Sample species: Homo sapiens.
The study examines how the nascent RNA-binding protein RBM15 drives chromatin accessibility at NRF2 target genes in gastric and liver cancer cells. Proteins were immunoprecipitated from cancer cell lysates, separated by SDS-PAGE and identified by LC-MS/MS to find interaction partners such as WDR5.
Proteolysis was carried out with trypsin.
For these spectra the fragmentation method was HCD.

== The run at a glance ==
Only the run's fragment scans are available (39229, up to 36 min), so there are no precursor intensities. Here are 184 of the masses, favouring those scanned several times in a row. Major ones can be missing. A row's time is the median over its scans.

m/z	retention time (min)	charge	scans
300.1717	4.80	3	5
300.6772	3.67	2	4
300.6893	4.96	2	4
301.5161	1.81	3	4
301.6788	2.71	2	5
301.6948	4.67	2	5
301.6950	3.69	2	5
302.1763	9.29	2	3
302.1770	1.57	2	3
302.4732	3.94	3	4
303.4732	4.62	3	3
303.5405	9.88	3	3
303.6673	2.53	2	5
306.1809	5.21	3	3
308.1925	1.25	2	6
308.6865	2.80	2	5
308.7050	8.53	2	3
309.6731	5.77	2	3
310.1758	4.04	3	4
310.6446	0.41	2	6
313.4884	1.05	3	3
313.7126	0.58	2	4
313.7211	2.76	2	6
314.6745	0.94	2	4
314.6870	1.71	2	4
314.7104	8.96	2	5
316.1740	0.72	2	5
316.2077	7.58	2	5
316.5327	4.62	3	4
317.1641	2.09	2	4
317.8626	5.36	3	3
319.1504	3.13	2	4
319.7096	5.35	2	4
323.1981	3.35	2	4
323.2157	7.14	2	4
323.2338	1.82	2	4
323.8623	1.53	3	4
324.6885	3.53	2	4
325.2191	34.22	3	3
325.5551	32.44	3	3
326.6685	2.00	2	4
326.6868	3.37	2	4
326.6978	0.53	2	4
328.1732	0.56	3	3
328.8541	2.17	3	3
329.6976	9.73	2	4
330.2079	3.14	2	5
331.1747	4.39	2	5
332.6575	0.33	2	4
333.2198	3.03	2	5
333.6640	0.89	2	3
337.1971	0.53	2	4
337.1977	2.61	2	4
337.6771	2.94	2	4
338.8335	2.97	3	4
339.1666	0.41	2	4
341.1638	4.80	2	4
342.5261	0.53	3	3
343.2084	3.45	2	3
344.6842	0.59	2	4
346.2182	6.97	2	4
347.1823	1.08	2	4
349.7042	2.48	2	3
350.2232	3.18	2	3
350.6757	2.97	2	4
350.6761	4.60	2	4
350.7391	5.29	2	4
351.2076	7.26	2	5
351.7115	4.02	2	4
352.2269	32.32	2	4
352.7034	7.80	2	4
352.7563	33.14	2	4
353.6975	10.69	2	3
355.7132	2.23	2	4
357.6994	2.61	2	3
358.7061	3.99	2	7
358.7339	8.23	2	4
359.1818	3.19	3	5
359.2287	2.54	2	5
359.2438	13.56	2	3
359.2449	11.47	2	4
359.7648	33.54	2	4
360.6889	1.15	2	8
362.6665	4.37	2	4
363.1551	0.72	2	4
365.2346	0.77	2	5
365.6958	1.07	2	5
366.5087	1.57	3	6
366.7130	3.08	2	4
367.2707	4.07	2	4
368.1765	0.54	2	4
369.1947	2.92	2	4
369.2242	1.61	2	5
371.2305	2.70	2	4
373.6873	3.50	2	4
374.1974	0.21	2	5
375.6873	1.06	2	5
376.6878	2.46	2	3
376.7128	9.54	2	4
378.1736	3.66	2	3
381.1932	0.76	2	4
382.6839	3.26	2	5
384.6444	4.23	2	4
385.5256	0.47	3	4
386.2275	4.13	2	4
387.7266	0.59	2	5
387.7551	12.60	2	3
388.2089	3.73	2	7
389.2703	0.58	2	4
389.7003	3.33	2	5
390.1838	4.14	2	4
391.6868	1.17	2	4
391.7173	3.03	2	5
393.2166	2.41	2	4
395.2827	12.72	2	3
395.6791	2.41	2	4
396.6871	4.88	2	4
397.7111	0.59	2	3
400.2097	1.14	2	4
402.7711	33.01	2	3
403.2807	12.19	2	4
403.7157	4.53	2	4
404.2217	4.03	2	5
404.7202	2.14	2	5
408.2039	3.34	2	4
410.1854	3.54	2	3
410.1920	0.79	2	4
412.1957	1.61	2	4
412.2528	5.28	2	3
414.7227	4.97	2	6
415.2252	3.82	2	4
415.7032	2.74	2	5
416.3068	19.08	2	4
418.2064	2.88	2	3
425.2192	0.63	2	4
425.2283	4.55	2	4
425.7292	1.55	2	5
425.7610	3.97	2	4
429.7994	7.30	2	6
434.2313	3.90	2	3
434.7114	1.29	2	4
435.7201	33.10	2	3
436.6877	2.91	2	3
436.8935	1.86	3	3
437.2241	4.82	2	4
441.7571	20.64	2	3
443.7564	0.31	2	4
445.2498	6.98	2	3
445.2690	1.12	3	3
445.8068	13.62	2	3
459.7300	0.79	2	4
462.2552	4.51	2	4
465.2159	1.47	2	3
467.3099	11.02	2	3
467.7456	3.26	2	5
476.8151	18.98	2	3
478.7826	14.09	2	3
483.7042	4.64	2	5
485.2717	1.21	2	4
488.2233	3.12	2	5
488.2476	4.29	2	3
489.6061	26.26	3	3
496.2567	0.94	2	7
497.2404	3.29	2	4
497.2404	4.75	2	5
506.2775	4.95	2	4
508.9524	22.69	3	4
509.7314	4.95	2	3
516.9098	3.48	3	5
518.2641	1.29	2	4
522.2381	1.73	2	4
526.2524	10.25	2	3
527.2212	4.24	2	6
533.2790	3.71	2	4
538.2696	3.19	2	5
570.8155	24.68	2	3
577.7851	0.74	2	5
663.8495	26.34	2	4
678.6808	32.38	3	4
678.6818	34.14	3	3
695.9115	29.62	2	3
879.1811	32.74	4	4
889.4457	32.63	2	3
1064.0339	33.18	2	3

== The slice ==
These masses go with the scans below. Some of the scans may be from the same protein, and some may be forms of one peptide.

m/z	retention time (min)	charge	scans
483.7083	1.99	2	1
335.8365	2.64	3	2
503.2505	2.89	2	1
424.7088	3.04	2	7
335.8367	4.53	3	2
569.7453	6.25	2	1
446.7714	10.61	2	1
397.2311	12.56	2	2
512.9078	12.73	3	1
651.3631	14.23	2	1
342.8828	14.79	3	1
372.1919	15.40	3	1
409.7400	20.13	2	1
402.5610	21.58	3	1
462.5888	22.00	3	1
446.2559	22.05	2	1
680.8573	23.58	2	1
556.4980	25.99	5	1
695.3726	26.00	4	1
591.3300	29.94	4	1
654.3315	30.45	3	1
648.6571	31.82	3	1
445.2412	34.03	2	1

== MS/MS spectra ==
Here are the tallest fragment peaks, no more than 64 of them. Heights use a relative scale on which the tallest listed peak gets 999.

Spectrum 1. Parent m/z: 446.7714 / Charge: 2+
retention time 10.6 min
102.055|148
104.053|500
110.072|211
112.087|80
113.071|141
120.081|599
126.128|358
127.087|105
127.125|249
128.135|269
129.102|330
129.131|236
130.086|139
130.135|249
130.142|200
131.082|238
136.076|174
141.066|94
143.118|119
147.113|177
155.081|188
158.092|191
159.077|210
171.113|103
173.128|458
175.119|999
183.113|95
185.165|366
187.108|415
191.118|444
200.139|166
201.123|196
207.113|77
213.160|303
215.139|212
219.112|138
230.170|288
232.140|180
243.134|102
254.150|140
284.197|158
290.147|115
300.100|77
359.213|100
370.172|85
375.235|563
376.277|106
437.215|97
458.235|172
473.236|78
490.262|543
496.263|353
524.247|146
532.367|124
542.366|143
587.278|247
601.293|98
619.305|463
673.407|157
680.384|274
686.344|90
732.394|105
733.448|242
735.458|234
Peak assignments: [(175.119, "y1"), (496.263, "y4"), (680.384, "y6"), (213.160, "b2"), (284.197, "b3"), (158.092, "y1-NH3"), (185.165, "a2"), (110.072, "imm(H)"), (112.087, "imm(R-NH3)")]
Peptide: VLALPSHR
Confidence: very likely
From: RNA-binding protein 28 (RBM28, Q9NW13)

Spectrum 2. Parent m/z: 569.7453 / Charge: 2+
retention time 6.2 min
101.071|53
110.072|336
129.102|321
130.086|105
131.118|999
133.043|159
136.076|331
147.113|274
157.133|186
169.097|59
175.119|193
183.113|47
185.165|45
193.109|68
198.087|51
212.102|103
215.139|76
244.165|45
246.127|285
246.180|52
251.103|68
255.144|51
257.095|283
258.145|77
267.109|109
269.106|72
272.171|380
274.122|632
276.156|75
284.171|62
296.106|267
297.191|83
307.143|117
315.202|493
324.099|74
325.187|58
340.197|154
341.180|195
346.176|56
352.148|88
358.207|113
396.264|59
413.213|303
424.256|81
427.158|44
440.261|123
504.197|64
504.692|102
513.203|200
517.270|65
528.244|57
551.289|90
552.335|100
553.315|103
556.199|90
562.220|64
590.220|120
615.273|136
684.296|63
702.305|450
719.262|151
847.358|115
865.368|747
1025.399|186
Peak assignments: [(147.113, "y1"), (276.156, "y2"), (413.213, "y3"), (528.244, "y4"), (615.273, "y5"), (702.305, "y6"), (865.368, "y7"), (1025.399, "y8"), (513.203, "y8++"), (274.122, "b2"), (129.102, "y1-H2O"), (130.086, "y1-NH3"), (258.145, "y2-H2O"), (684.296, "y6-H2O"), (847.358, "y7-H2O"), (504.197, "y8-H2O++"), (504.692, "y8-NH3++"), (246.127, "a2"), (251.103, "int YS"), (267.109, "int HE"), (296.106, "int C[+57.0215]Y-CO"), (324.099, "int C[+57.0215]Y"), (427.158, "int SSDH"), (110.072, "imm(H)"), (133.043, "imm(C(cam))"), (136.076, "imm(Y)")]
Peptide: LC[+57.0215]YSSDHEK
Confidence: near certain
From: Glutathione S-transferase Mu 3 (GSTM3, P21266)

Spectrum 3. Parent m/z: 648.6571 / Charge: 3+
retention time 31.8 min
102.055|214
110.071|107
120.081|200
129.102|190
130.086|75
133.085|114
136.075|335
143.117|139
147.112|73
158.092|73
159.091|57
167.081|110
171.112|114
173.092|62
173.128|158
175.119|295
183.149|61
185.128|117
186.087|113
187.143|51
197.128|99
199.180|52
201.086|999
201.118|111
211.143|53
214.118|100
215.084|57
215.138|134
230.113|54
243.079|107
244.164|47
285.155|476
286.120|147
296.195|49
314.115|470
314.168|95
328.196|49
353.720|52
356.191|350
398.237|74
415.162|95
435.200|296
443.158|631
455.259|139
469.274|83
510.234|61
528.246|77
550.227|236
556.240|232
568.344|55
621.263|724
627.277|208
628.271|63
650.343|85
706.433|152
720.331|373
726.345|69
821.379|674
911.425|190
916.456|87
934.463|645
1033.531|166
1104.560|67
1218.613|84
Peak assignments: [(175.119, "y1"), (435.200, "y3"), (550.227, "y4"), (621.263, "y5"), (720.331, "y6"), (821.379, "y7"), (934.463, "y8"), (1033.531, "y9"), (1104.560, "y10"), (1218.613, "y11"), (243.079, "b2"), (314.115, "b3"), (443.158, "b4"), (556.240, "b5"), (627.277, "b6"), (726.345, "b7"), (911.425, "b9"), (158.092, "y1-NH3"), (916.456, "y8-H2O"), (650.343, "y12-H2O++"), (215.084, "a2"), (286.120, "a3"), (415.162, "a4"), (528.246, "a5"), (143.117, "int AV-CO"), (171.112, "int AV"), (173.092, "int AE-CO"), (185.128, "int IA"), (186.087, "int NA"), (187.143, "int LT-CO"), (197.128, "int LT-H2O"), (201.086, "int AE"), (214.118, "int VN"), (215.138, "int LT"), (285.155, "int AVN"), (314.168, "int AEI"), (356.191, "int AVNA"), (398.237, "int IAVN"), (102.055, "imm(E)")]
Peptide: [-17.0265]-QMAEIAVNAVLTVADMER
Confidence: near certain
From: T-complex protein 1 subunit epsilon (CCT5, P48643)

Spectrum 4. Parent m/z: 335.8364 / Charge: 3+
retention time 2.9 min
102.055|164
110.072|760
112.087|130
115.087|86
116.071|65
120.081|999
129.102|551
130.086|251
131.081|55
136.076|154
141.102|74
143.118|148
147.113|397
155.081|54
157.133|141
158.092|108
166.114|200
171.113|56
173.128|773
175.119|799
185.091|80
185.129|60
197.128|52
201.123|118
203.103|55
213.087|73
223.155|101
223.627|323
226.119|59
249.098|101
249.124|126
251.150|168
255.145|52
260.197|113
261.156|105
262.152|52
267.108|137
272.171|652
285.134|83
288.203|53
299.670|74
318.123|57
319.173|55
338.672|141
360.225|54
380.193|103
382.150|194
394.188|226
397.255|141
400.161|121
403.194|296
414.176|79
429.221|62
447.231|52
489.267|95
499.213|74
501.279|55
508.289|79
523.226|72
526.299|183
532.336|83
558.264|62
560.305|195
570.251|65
Peak assignments: [(175.119, "y1"), (166.114, "y2++"), (223.627, "y3++"), (338.672, "y5++"), (226.119, "y5+++"), (403.194, "y6++"), (201.123, "b2"), (158.092, "y1-NH3"), (429.221, "y3-NH3"), (558.264, "y4-NH3"), (394.188, "y6-H2O++"), (173.128, "a2"), (102.055, "imm(E)"), (112.087, "imm(R-NH3)")]
Peptide: SLETEN[+0.9840]RR
Confidence: near certain
From: Keratin, type I cytoskeletal 18 (KRT18, P05783) (or a close relative)

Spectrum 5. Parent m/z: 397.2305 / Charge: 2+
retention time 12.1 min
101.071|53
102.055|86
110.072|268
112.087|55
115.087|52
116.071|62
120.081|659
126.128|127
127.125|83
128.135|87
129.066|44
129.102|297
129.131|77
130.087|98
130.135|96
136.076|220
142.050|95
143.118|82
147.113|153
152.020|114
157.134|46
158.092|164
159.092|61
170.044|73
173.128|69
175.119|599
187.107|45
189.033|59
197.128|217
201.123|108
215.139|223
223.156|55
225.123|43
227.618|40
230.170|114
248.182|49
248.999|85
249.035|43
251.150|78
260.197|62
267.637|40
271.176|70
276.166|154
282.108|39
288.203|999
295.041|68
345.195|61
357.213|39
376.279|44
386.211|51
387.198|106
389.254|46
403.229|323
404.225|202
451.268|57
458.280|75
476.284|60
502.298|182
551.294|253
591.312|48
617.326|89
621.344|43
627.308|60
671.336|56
Peak assignments: no ion series assigned
Peptide: unknown

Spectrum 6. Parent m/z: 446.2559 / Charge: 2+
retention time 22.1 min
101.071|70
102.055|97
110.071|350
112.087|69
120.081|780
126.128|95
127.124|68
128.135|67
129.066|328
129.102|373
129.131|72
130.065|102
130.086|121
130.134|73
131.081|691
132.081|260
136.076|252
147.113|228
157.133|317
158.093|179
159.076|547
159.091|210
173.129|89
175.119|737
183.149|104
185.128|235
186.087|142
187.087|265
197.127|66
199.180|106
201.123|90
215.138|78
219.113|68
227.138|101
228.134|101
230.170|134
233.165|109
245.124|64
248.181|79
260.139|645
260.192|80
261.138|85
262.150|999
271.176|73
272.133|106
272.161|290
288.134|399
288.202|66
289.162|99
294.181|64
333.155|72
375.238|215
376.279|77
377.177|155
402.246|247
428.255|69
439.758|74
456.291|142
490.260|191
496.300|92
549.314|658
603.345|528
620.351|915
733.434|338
Peak assignments: [(175.119, "y1"), (289.162, "y2"), (402.246, "y3"), (549.314, "y4"), (620.351, "y5"), (733.434, "y6"), (159.076, "b2"), (272.161, "b3"), (490.260, "b5"), (603.345, "b6"), (158.093, "y1-NH3"), (272.133, "y2-NH3"), (131.081, "a2"), (157.133, "int AL-CO"), (185.128, "int AL"), (219.113, "int AF"), (228.134, "int LN"), (112.087, "imm(R-NH3)"), (120.081, "imm(F)")]
Peptide: SALAFLNR
Confidence: near certain
From: Rac GTPase-activating protein 1 (RACGAP1, Q9H0H5)

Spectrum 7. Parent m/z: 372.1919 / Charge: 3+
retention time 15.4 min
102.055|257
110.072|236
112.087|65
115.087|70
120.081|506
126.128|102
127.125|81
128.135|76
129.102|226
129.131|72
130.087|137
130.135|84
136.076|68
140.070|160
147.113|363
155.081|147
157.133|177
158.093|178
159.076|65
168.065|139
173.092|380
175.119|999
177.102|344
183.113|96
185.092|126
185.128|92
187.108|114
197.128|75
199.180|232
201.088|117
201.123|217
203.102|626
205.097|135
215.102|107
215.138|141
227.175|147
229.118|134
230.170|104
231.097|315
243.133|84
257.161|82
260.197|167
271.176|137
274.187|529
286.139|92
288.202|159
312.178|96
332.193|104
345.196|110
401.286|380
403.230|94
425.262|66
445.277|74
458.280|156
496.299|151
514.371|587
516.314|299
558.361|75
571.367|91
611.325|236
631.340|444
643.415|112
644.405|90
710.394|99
Peak assignments: [(175.119, "y1"), (312.178, "y2"), (425.262, "y3"), (496.299, "y4"), (611.325, "y5"), (710.394, "y6"), (201.088, "b2"), (158.093, "y1-NH3"), (173.092, "a2"), (286.139, "int VDA"), (102.055, "imm(E)"), (110.072, "imm(H)"), (112.087, "imm(R-NH3)"), (120.081, "imm(F)")]
Peptide: AEGFVDALHR
Confidence: near certain
From: Far upstream element-binding protein 3 (FUBP3, Q96I24)

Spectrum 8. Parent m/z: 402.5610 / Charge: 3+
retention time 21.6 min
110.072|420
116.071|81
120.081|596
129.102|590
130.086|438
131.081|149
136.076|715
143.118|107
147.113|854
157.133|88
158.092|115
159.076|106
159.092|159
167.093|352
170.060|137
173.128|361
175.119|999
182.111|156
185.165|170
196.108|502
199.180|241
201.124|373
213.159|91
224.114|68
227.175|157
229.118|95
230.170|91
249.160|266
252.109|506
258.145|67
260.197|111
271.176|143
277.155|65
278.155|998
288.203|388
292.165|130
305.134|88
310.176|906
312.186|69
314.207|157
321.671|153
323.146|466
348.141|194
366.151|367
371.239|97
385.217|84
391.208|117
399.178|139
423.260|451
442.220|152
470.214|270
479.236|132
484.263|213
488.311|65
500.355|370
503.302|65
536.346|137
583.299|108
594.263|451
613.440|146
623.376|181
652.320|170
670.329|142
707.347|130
Peak assignments: [(147.113, "y1"), (310.176, "y2"), (423.260, "y3"), (536.346, "y4"), (623.376, "y5"), (583.299, "b5"), (670.329, "b6"), (129.102, "y1-H2O"), (130.086, "y1-NH3"), (292.165, "y2-H2O"), (652.320, "b6-H2O"), (143.118, "a2"), (271.176, "a3"), (314.207, "int SLL"), (110.072, "imm(H)"), (120.081, "imm(F)"), (136.076, "imm(Y)")]
Peptide: AVQHFSLLYK
Confidence: near certain
From: BOS complex subunit NCLN (NCLN, Q969V3)

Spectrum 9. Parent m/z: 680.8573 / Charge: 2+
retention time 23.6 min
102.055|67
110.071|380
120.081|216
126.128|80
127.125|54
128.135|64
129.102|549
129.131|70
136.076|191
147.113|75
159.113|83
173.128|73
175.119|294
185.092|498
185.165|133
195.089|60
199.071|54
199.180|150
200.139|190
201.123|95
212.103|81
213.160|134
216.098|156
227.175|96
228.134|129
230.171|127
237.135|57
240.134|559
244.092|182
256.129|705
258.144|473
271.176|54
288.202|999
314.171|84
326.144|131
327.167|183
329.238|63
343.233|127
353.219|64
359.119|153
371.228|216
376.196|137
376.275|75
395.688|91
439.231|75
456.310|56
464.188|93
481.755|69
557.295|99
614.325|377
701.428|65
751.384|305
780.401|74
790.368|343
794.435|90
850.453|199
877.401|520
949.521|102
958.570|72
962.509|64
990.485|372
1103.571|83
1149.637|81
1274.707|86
Peak assignments: [(175.119, "y1"), (790.368, "y6"), (395.688, "y6++"), (877.401, "y7"), (990.485, "y8"), (1103.571, "y9"), (258.144, "b3"), (371.228, "b4"), (240.134, "b3-H2O"), (353.219, "b4-H2O"), (343.233, "a4")]
Peptide: GSIIISPC[+57.0215]VVC[+57.0215]R
Confidence: very likely
From: DnaJ homolog subfamily A member 3, mitochondrial (DNAJA3, Q96EY1)

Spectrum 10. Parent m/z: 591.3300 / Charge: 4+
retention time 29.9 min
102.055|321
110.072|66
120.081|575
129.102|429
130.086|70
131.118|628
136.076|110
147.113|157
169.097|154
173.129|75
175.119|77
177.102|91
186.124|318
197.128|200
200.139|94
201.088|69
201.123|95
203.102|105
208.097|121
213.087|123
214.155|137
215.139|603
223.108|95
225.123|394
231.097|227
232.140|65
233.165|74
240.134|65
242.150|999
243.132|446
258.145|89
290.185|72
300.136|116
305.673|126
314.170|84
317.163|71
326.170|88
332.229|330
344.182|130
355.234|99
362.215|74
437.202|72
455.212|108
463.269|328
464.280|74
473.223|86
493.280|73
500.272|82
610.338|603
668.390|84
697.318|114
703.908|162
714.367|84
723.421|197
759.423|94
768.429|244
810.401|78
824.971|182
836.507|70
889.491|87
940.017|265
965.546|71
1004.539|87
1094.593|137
Peak assignments: [(147.113, "y1"), (332.229, "y2"), (463.269, "y3"), (232.140, "y3++"), (610.338, "y4"), (305.673, "y4++"), (723.421, "y5"), (362.215, "y5++"), (836.507, "y6"), (965.546, "y7"), (1094.593, "y8"), (668.390, "y10++"), (703.908, "y11++"), (768.429, "y12++"), (824.971, "y13++"), (889.491, "y14++"), (940.017, "y15++"), (1004.539, "y16++"), (242.150, "b2"), (355.234, "b3"), (714.367, "b6"), (129.102, "y1-H2O"), (130.086, "y1-NH3"), (759.423, "y12-H2O++"), (225.123, "b2-NH3"), (214.155, "a2"), (201.088, "int EA"), (203.102, "int ET-CO"), (213.087, "int ET-H2O"), (215.139, "int LE-CO"), (231.097, "int ET"), (240.134, "int KE-H2O"), (243.132, "int LE"), (258.145, "int KE"), (314.170, "int IEA"), (317.163, "int MK[+57.0215]"), (326.170, "int LET-H2O"), (344.182, "int LET"), (473.223, "int LETE"), (500.272, "int LKEE"), (102.055, "imm(E)"), (120.081, "imm(F)")]
Peptide: LQLETEIEALKEELLFMK[+57.0215]K
Confidence: very likely
From: Keratin, type I cytoskeletal 18 (KRT18, P05783) (or a close relative)

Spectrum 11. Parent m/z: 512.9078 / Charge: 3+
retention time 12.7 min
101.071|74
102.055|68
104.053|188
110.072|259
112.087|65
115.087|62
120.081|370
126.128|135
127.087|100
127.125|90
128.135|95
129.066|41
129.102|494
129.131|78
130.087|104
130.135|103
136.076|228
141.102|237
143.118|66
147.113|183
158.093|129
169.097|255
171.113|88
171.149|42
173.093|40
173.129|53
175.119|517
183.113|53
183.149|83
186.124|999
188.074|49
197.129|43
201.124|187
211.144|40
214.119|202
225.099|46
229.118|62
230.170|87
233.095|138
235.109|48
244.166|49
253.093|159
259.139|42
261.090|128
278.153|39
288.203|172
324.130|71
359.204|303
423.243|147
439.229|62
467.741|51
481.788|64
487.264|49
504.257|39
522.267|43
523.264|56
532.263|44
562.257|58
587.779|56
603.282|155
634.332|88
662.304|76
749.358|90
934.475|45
Peak assignments: [(175.119, "y1"), (359.204, "y3"), (487.264, "y4"), (634.332, "y5"), (749.358, "y6"), (439.229, "y7++"), (934.475, "y8"), (467.741, "y8++"), (532.263, "y9++"), (662.304, "y11++"), (214.119, "b2"), (158.093, "y1-NH3"), (587.779, "y10-H2O++"), (186.124, "a2"), (233.095, "int ME-CO"), (261.090, "int ME"), (101.071, "imm(Q)"), (102.055, "imm(E)"), (104.053, "imm(M)"), (112.087, "imm(R-NH3)"), (120.081, "imm(F)")]
Peptide: NVMEEGKDFQPSR
Confidence: near certain
From: Coatomer subunit beta' (COPB2, P35606)

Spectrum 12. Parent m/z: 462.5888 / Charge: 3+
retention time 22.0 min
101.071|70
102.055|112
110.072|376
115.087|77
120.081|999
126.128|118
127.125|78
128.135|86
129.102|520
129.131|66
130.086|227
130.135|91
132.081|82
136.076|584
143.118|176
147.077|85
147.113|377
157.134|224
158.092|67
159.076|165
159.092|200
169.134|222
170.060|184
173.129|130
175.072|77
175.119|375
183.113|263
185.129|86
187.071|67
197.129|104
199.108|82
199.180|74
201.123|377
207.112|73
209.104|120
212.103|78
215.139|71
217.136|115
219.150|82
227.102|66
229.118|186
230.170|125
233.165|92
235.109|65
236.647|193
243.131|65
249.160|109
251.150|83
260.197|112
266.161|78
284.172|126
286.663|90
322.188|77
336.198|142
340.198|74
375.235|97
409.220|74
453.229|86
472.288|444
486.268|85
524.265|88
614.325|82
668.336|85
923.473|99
Peak assignments: [(175.119, "y1"), (375.235, "y3"), (472.288, "y4"), (236.647, "y4++"), (175.072, "b2"), (668.336, "b7"), (158.092, "y1-NH3"), (147.077, "a2"), (110.072, "imm(H)"), (120.081, "imm(F)")]
Peptide: SSGSHLVFVPSLR
Confidence: very likely
From: DNA polymerase alpha subunit B (POLA2, Q14181)
Likely also present: RISEQFTAMFR, 3+, precursor 462.57. Ions: y2 322.188, y3 453.229, b4 486.268, y4 524.265, b5 614.325

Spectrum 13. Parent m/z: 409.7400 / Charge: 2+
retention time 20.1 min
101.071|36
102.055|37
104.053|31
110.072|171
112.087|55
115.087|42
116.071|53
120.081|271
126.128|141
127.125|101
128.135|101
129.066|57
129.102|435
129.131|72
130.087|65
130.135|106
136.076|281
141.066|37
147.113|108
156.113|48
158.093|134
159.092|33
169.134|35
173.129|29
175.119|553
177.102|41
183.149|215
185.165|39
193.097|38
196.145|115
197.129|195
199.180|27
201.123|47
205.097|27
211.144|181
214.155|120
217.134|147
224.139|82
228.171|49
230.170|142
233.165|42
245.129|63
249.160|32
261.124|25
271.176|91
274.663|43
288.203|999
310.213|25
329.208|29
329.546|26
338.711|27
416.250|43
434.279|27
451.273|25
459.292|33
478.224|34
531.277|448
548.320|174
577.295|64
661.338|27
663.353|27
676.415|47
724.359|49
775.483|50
Peak assignments: [(175.119, "y1"), (288.203, "y2"), (201.123, "b2"), (416.250, "b4"), (531.277, "b5"), (158.093, "y1-NH3"), (271.176, "y2-NH3"), (173.129, "a2"), (112.087, "imm(R-NH3)")]
Peptide: TVSKDLR
Confidence: likely
From: DENN domain-containing protein 4C (DENND4C, Q5VZ89), if the peptide is right

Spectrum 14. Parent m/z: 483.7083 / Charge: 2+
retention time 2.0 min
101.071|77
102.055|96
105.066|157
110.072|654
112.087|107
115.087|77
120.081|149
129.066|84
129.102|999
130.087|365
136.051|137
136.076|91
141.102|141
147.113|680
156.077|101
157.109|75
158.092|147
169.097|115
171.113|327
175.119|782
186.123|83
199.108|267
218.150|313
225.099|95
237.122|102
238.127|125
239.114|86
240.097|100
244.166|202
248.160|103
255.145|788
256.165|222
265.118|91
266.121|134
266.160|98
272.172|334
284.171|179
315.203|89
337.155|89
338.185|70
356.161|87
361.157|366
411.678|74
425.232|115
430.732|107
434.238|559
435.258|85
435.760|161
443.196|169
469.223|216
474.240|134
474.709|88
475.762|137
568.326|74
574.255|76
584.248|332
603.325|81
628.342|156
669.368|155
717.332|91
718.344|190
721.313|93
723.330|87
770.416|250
Peak assignments: [(175.119, "y1"), (338.185, "y2"), (469.223, "y3"), (584.248, "y4"), (721.313, "y5"), (361.157, "y5++"), (411.678, "y6++"), (157.109, "y1-H2O"), (158.092, "y1-NH3"), (474.709, "precursor-H2O++"), (110.072, "imm(H)"), (112.087, "imm(R-NH3)"), (136.076, "imm(Y)")]
Peptide: SGTHN[+0.9840]MYR
Confidence: near certain
From: Large ribosomal subunit protein eL20 (RPL18A, Q02543)

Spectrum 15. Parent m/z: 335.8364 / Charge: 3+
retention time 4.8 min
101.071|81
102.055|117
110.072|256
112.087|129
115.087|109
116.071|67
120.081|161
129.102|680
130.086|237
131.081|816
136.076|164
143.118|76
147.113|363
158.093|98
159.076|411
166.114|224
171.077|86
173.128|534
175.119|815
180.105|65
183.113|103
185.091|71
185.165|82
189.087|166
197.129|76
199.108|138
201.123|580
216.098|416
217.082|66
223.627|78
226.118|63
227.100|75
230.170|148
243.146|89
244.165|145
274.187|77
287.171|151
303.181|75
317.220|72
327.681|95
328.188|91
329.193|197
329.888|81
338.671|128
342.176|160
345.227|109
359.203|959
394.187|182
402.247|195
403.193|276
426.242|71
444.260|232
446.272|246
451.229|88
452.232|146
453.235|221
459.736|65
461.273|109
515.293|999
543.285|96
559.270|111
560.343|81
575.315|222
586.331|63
Same precursor as scan 4, but 2 min later. Shared peaks include that scan's b2, y1, y2++, y3++, y5++, y5+++ and y6++.
Peak assignments: [(175.119, "y1"), (166.114, "y2++"), (223.627, "y3++"), (338.671, "y5++"), (226.118, "y5+++"), (403.193, "y6++"), (459.736, "y7++"), (201.123, "b2"), (158.093, "y1-NH3"), (394.187, "y6-H2O++"), (183.113, "b2-H2O"), (173.128, "a2"), (102.055, "imm(E)"), (112.087, "imm(R-NH3)")]
Peptide: SLETEN[+0.9840]RR
Confidence: near certain
From: Keratin, type I cytoskeletal 18 (KRT18, P05783) (or a close relative)

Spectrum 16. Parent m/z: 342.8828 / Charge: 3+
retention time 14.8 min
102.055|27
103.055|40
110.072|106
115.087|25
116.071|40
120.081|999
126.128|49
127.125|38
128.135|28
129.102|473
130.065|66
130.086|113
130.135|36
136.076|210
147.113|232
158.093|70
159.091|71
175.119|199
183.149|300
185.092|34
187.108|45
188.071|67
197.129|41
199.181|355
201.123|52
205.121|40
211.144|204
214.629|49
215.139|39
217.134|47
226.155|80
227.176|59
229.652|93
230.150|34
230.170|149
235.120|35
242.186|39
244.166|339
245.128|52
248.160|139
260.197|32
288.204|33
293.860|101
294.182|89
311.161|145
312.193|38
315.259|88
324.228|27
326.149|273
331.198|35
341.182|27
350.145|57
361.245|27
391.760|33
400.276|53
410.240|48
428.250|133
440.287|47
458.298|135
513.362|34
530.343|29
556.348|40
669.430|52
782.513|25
Peak assignments: [(147.113, "y1"), (244.166, "y2"), (331.198, "y3"), (428.250, "y4"), (214.629, "y4++"), (556.348, "y5"), (669.430, "y6"), (782.513, "y7"), (391.760, "y7++"), (440.287, "y8++"), (293.860, "y8+++"), (245.128, "b2"), (129.102, "y1-H2O"), (130.086, "y1-NH3"), (226.155, "y2-H2O"), (410.240, "y4-H2O"), (217.134, "a2"), (324.228, "int PLL"), (120.081, "imm(F)")]
Peptide: FPLLKPSPK
Confidence: near certain
From: Isoleucine--tRNA ligase, mitochondrial (IARS2, Q9NSE4)

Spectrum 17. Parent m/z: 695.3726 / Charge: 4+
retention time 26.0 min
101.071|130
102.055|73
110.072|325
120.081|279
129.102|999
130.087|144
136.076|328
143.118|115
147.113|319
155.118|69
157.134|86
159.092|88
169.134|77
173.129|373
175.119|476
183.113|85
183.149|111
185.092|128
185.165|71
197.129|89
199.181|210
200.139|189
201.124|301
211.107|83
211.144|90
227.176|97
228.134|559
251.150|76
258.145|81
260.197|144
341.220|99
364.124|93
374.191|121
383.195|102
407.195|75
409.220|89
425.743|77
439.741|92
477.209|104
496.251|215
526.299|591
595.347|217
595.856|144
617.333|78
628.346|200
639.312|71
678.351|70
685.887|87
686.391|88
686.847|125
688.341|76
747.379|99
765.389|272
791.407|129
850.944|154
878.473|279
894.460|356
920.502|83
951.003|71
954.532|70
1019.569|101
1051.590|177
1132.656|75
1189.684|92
Peak assignments: [(147.113, "y1"), (407.195, "y3"), (617.333, "y5"), (920.502, "y7"), (1019.569, "y8"), (1132.656, "y9"), (685.887, "y11++"), (850.944, "y15++"), (894.460, "y16++"), (951.003, "y17++"), (201.124, "b2"), (409.220, "b4"), (496.251, "b5"), (765.389, "b8"), (383.195, "b8++"), (878.473, "b9"), (439.741, "b9++"), (129.102, "y1-H2O"), (130.087, "y1-NH3"), (258.145, "y2-H2O"), (183.113, "b2-H2O"), (747.379, "b8-H2O"), (374.191, "b8-H2O++"), (173.129, "a2"), (102.055, "imm(E)"), (110.072, "imm(H)"), (120.081, "imm(F)"), (686.391, "y11++ M+1")]
Peptide: TVAHSPTALISGGTDTHLVFRPLMEK
Confidence: near certain
From: U3 small nucleolar RNA-associated protein 4 homolog (UTP4, Q969X6)

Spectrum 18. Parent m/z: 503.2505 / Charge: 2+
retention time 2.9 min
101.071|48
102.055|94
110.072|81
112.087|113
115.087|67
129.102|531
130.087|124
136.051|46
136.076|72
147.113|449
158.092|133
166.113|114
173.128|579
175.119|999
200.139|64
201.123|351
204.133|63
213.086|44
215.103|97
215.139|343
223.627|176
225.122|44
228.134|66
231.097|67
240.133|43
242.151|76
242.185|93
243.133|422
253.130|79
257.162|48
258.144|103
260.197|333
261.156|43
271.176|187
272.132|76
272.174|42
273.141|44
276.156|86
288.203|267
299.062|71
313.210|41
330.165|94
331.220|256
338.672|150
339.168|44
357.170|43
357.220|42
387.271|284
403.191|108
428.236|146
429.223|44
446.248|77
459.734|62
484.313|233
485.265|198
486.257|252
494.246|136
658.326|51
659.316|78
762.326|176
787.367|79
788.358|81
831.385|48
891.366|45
Same neutral mass as scan 4, in a different charge state and at about the same time. The peaks in common include scan 4's b2, y1, y5++ and y6++.
Peak assignments: [(175.119, "y1"), (331.220, "y2"), (446.248, "y3"), (338.672, "y5++"), (403.191, "y6++"), (459.734, "y7++"), (201.123, "b2"), (330.165, "b3"), (831.385, "b7"), (158.092, "y1-NH3"), (313.210, "y2-H2O"), (428.236, "y3-H2O"), (429.223, "y3-NH3"), (658.326, "y5-H2O"), (659.316, "y5-NH3"), (787.367, "y6-H2O"), (788.358, "y6-NH3"), (173.128, "a2"), (494.246, "precursor-H2O++"), (102.055, "imm(E)"), (112.087, "imm(R-NH3)")]
Peptide: SLETEN[+0.9840]RR
Confidence: near certain
From: Keratin, type I cytoskeletal 18 (KRT18, P05783) (or a close relative)

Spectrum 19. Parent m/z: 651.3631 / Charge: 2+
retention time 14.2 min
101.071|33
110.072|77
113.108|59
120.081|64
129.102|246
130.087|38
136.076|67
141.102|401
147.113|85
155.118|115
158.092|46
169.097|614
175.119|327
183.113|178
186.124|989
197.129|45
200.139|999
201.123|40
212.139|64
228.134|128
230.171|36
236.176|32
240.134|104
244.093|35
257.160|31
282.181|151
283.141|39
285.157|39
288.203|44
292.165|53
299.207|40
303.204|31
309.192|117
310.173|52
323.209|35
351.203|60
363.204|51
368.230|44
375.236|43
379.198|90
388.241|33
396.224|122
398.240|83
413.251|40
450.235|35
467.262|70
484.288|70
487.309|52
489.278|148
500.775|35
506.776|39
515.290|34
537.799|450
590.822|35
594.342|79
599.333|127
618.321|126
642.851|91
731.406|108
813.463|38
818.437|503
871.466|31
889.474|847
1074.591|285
Peak assignments: [(175.119, "y1"), (288.203, "y2"), (375.236, "y3"), (489.278, "y4"), (618.321, "y5"), (731.406, "y6"), (818.437, "y7"), (889.474, "y8"), (1074.591, "y9"), (537.799, "y9++"), (594.342, "y10++"), (228.134, "b2"), (413.251, "b3"), (484.288, "b4"), (158.092, "y1-NH3"), (871.466, "y8-H2O"), (396.224, "b3-NH3"), (467.262, "b4-NH3"), (200.139, "a2"), (642.851, "precursor-NH3++"), (183.113, "int SL-H2O"), (201.123, "int SL"), (244.093, "int EN"), (257.160, "int K[+57.0215]A"), (299.207, "int LK[+57.0215]")]
Peptide: NLK[+57.0215]ASLENSLR
Confidence: very likely
From: Keratin, type I cytoskeletal 18 (KRT18, P05783) (or a close relative)

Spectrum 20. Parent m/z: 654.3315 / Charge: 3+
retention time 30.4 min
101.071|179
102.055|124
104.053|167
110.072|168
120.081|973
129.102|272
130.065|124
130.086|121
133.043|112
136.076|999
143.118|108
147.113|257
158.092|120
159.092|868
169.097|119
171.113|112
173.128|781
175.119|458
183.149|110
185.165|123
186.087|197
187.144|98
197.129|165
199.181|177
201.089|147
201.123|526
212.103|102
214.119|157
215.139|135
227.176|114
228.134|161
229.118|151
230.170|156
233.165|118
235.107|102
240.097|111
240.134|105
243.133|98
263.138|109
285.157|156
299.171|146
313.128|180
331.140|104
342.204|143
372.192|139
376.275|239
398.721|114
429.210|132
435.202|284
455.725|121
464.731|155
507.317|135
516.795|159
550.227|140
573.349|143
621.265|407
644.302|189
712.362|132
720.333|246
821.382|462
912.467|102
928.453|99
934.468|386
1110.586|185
Relative to scan 3, this peptide measures about 17.02 Da heavier. The peaks in common include scan 3's y1, y3, y4, y5, y6, y7 and y8. Shifted by that mass: that scan's b3 to 331.140, b6 to 644.302, b9 to 928.453.
Peak assignments: [(175.119, "y1"), (435.202, "y3"), (550.227, "y4"), (621.265, "y5"), (720.333, "y6"), (821.382, "y7"), (934.468, "y8"), (331.140, "b3"), (644.302, "b6"), (928.453, "b9"), (158.092, "y1-NH3"), (313.128, "b3-H2O"), (101.071, "a1"), (285.157, "int AVN"), (102.055, "imm(E)"), (104.053, "imm(M)")]
Peptide: QMAEIAVNAVLTVADMER
Confidence: near certain
From: T-complex protein 1 subunit epsilon (CCT5, P48643)

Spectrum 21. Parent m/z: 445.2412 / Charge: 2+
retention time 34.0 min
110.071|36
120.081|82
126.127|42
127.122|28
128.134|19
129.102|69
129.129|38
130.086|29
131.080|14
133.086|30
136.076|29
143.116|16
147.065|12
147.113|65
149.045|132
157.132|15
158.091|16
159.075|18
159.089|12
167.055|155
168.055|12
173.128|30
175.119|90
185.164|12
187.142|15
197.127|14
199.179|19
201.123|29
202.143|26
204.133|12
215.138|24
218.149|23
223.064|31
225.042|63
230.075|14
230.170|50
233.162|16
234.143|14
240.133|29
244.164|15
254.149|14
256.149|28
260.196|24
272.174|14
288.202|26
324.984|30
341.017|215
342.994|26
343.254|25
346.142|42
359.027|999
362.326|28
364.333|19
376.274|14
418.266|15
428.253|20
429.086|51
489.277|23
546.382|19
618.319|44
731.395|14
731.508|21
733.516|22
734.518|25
Against scan 19, the neutral mass is about 412.24 Da lighter. The peaks in common include that scan's y1, y2, y4, y5 and y6.
Peak assignments: [(175.119, "y1"), (288.202, "y2"), (489.277, "y4"), (618.319, "y5"), (731.395, "y6"), (159.075, "b2"), (158.091, "y1-NH3"), (254.149, "b3-H2O"), (131.080, "a2"), (244.164, "a3")]
Peptide: ASLENSLR
Confidence: very likely
From: Keratin, type I cytoskeletal 18 (KRT18, P05783) (or a close relative)

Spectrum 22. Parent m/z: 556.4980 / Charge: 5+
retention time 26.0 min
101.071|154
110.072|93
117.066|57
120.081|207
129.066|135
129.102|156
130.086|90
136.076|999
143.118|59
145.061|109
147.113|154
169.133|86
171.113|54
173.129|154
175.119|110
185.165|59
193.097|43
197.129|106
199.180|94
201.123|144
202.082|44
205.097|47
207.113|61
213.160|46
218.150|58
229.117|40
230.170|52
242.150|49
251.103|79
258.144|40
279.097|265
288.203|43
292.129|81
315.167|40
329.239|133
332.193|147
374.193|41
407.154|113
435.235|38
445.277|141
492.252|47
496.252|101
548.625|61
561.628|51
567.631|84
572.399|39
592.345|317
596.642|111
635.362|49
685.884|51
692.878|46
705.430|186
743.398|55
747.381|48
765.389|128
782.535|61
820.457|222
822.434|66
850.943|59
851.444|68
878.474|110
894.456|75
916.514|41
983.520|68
The same neutral mass as scan 17, at another charge and at about the same time. Shared peaks include that scan's b2, b5, b8, b9, y1, y11++, y15++ and y16++.
Peak assignments: [(147.113, "y1"), (635.362, "y10++"), (685.884, "y11++"), (743.398, "y12++"), (822.434, "y14++"), (548.625, "y14+++"), (850.943, "y15++"), (567.631, "y15+++"), (894.456, "y16++"), (596.642, "y16+++"), (201.123, "b2"), (496.252, "b5"), (765.389, "b8"), (878.474, "b9"), (129.102, "y1-H2O"), (130.086, "y1-NH3"), (258.144, "y2-H2O"), (747.381, "b8-H2O"), (374.193, "b8-H2O++"), (173.129, "a2"), (202.082, "int SGG"), (315.167, "int ISGG"), (110.072, "imm(H)"), (120.081, "imm(F)"), (851.444, "y15++ M+1")]
Peptide: TVAHSPTALISGGTDTHLVFRPLMEK
Confidence: very likely
From: U3 small nucleolar RNA-associated protein 4 homolog (UTP4, Q969X6)

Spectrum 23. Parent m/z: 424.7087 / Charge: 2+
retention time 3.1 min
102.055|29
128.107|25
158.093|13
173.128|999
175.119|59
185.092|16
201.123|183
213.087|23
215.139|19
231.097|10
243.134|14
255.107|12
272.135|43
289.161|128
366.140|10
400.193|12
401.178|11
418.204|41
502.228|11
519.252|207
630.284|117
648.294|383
Against scan 18, the neutral mass is about 157.08 Da lighter. The peaks in common include that scan's b2 and y1. Shifted by that mass: that scan's y3 to 289.161 (y2 here).
Peak assignments: [(175.119, "y1"), (289.161, "y2"), (418.204, "y3"), (519.252, "y4"), (648.294, "y5"), (201.123, "b2"), (158.093, "y1-NH3"), (272.135, "y2-NH3"), (400.193, "y3-H2O"), (401.178, "y3-NH3"), (502.228, "y4-NH3"), (630.284, "y5-H2O"), (173.128, "a2"), (213.087, "int ET-H2O"), (215.139, "int LE-CO"), (231.097, "int ET"), (243.134, "int LE"), (102.055, "imm(E)")]
Peptide: SLETENR
Confidence: near certain
From: Keratin, type I cytoskeletal 18 (KRT18, P05783) (or a close relative)

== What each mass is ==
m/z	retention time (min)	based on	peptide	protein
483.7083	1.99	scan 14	SGTHN[+0.9840]MYR	RPL18A
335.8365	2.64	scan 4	SLETEN[+0.9840]RR	KRT18 (or a close relative)
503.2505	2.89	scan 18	SLETEN[+0.9840]RR	KRT18 (or a close relative)
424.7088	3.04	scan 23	SLETENR	KRT18 (or a close relative)
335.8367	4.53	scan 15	SLETEN[+0.9840]RR	KRT18 (or a close relative)
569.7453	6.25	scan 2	LC[+57.0215]YSSDHEK	GSTM3
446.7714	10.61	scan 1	VLALPSHR	RBM28
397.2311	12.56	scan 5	unlabelled	-
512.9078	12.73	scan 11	NVMEEGKDFQPSR	COPB2
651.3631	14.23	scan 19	NLK[+57.0215]ASLENSLR	KRT18 (or a close relative)
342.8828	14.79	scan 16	FPLLKPSPK	IARS2
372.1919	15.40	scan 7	AEGFVDALHR	FUBP3
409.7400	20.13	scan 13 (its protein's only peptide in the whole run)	TVSKDLR (uncertain)	DENND4C, if the peptide is right (rests on one peptide)
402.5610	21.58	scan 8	AVQHFSLLYK	NCLN
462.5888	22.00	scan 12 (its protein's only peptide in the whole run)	SSGSHLVFVPSLR	POLA2 (rests on one peptide)
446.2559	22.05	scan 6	SALAFLNR	RACGAP1
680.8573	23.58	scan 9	GSIIISPC[+57.0215]VVC[+57.0215]R	DNAJA3
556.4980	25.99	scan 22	TVAHSPTALISGGTDTHLVFRPLMEK	UTP4
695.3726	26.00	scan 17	TVAHSPTALISGGTDTHLVFRPLMEK	UTP4
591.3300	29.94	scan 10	LQLETEIEALKEELLFMK[+57.0215]K	KRT18 (or a close relative)
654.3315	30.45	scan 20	QMAEIAVNAVLTVADMER	CCT5
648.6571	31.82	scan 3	[-17.0265]-QMAEIAVNAVLTVADMER	CCT5
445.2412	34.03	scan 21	ASLENSLR	KRT18 (or a close relative)

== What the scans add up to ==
- Scans 4, 10, 15, 18, 19, 21 and 23: 5 peptides of Keratin, type I cytoskeletal 18 (KRT18, P05783). These scans cover residues 100-107, 197-215 and 315-325 of its 430 residues.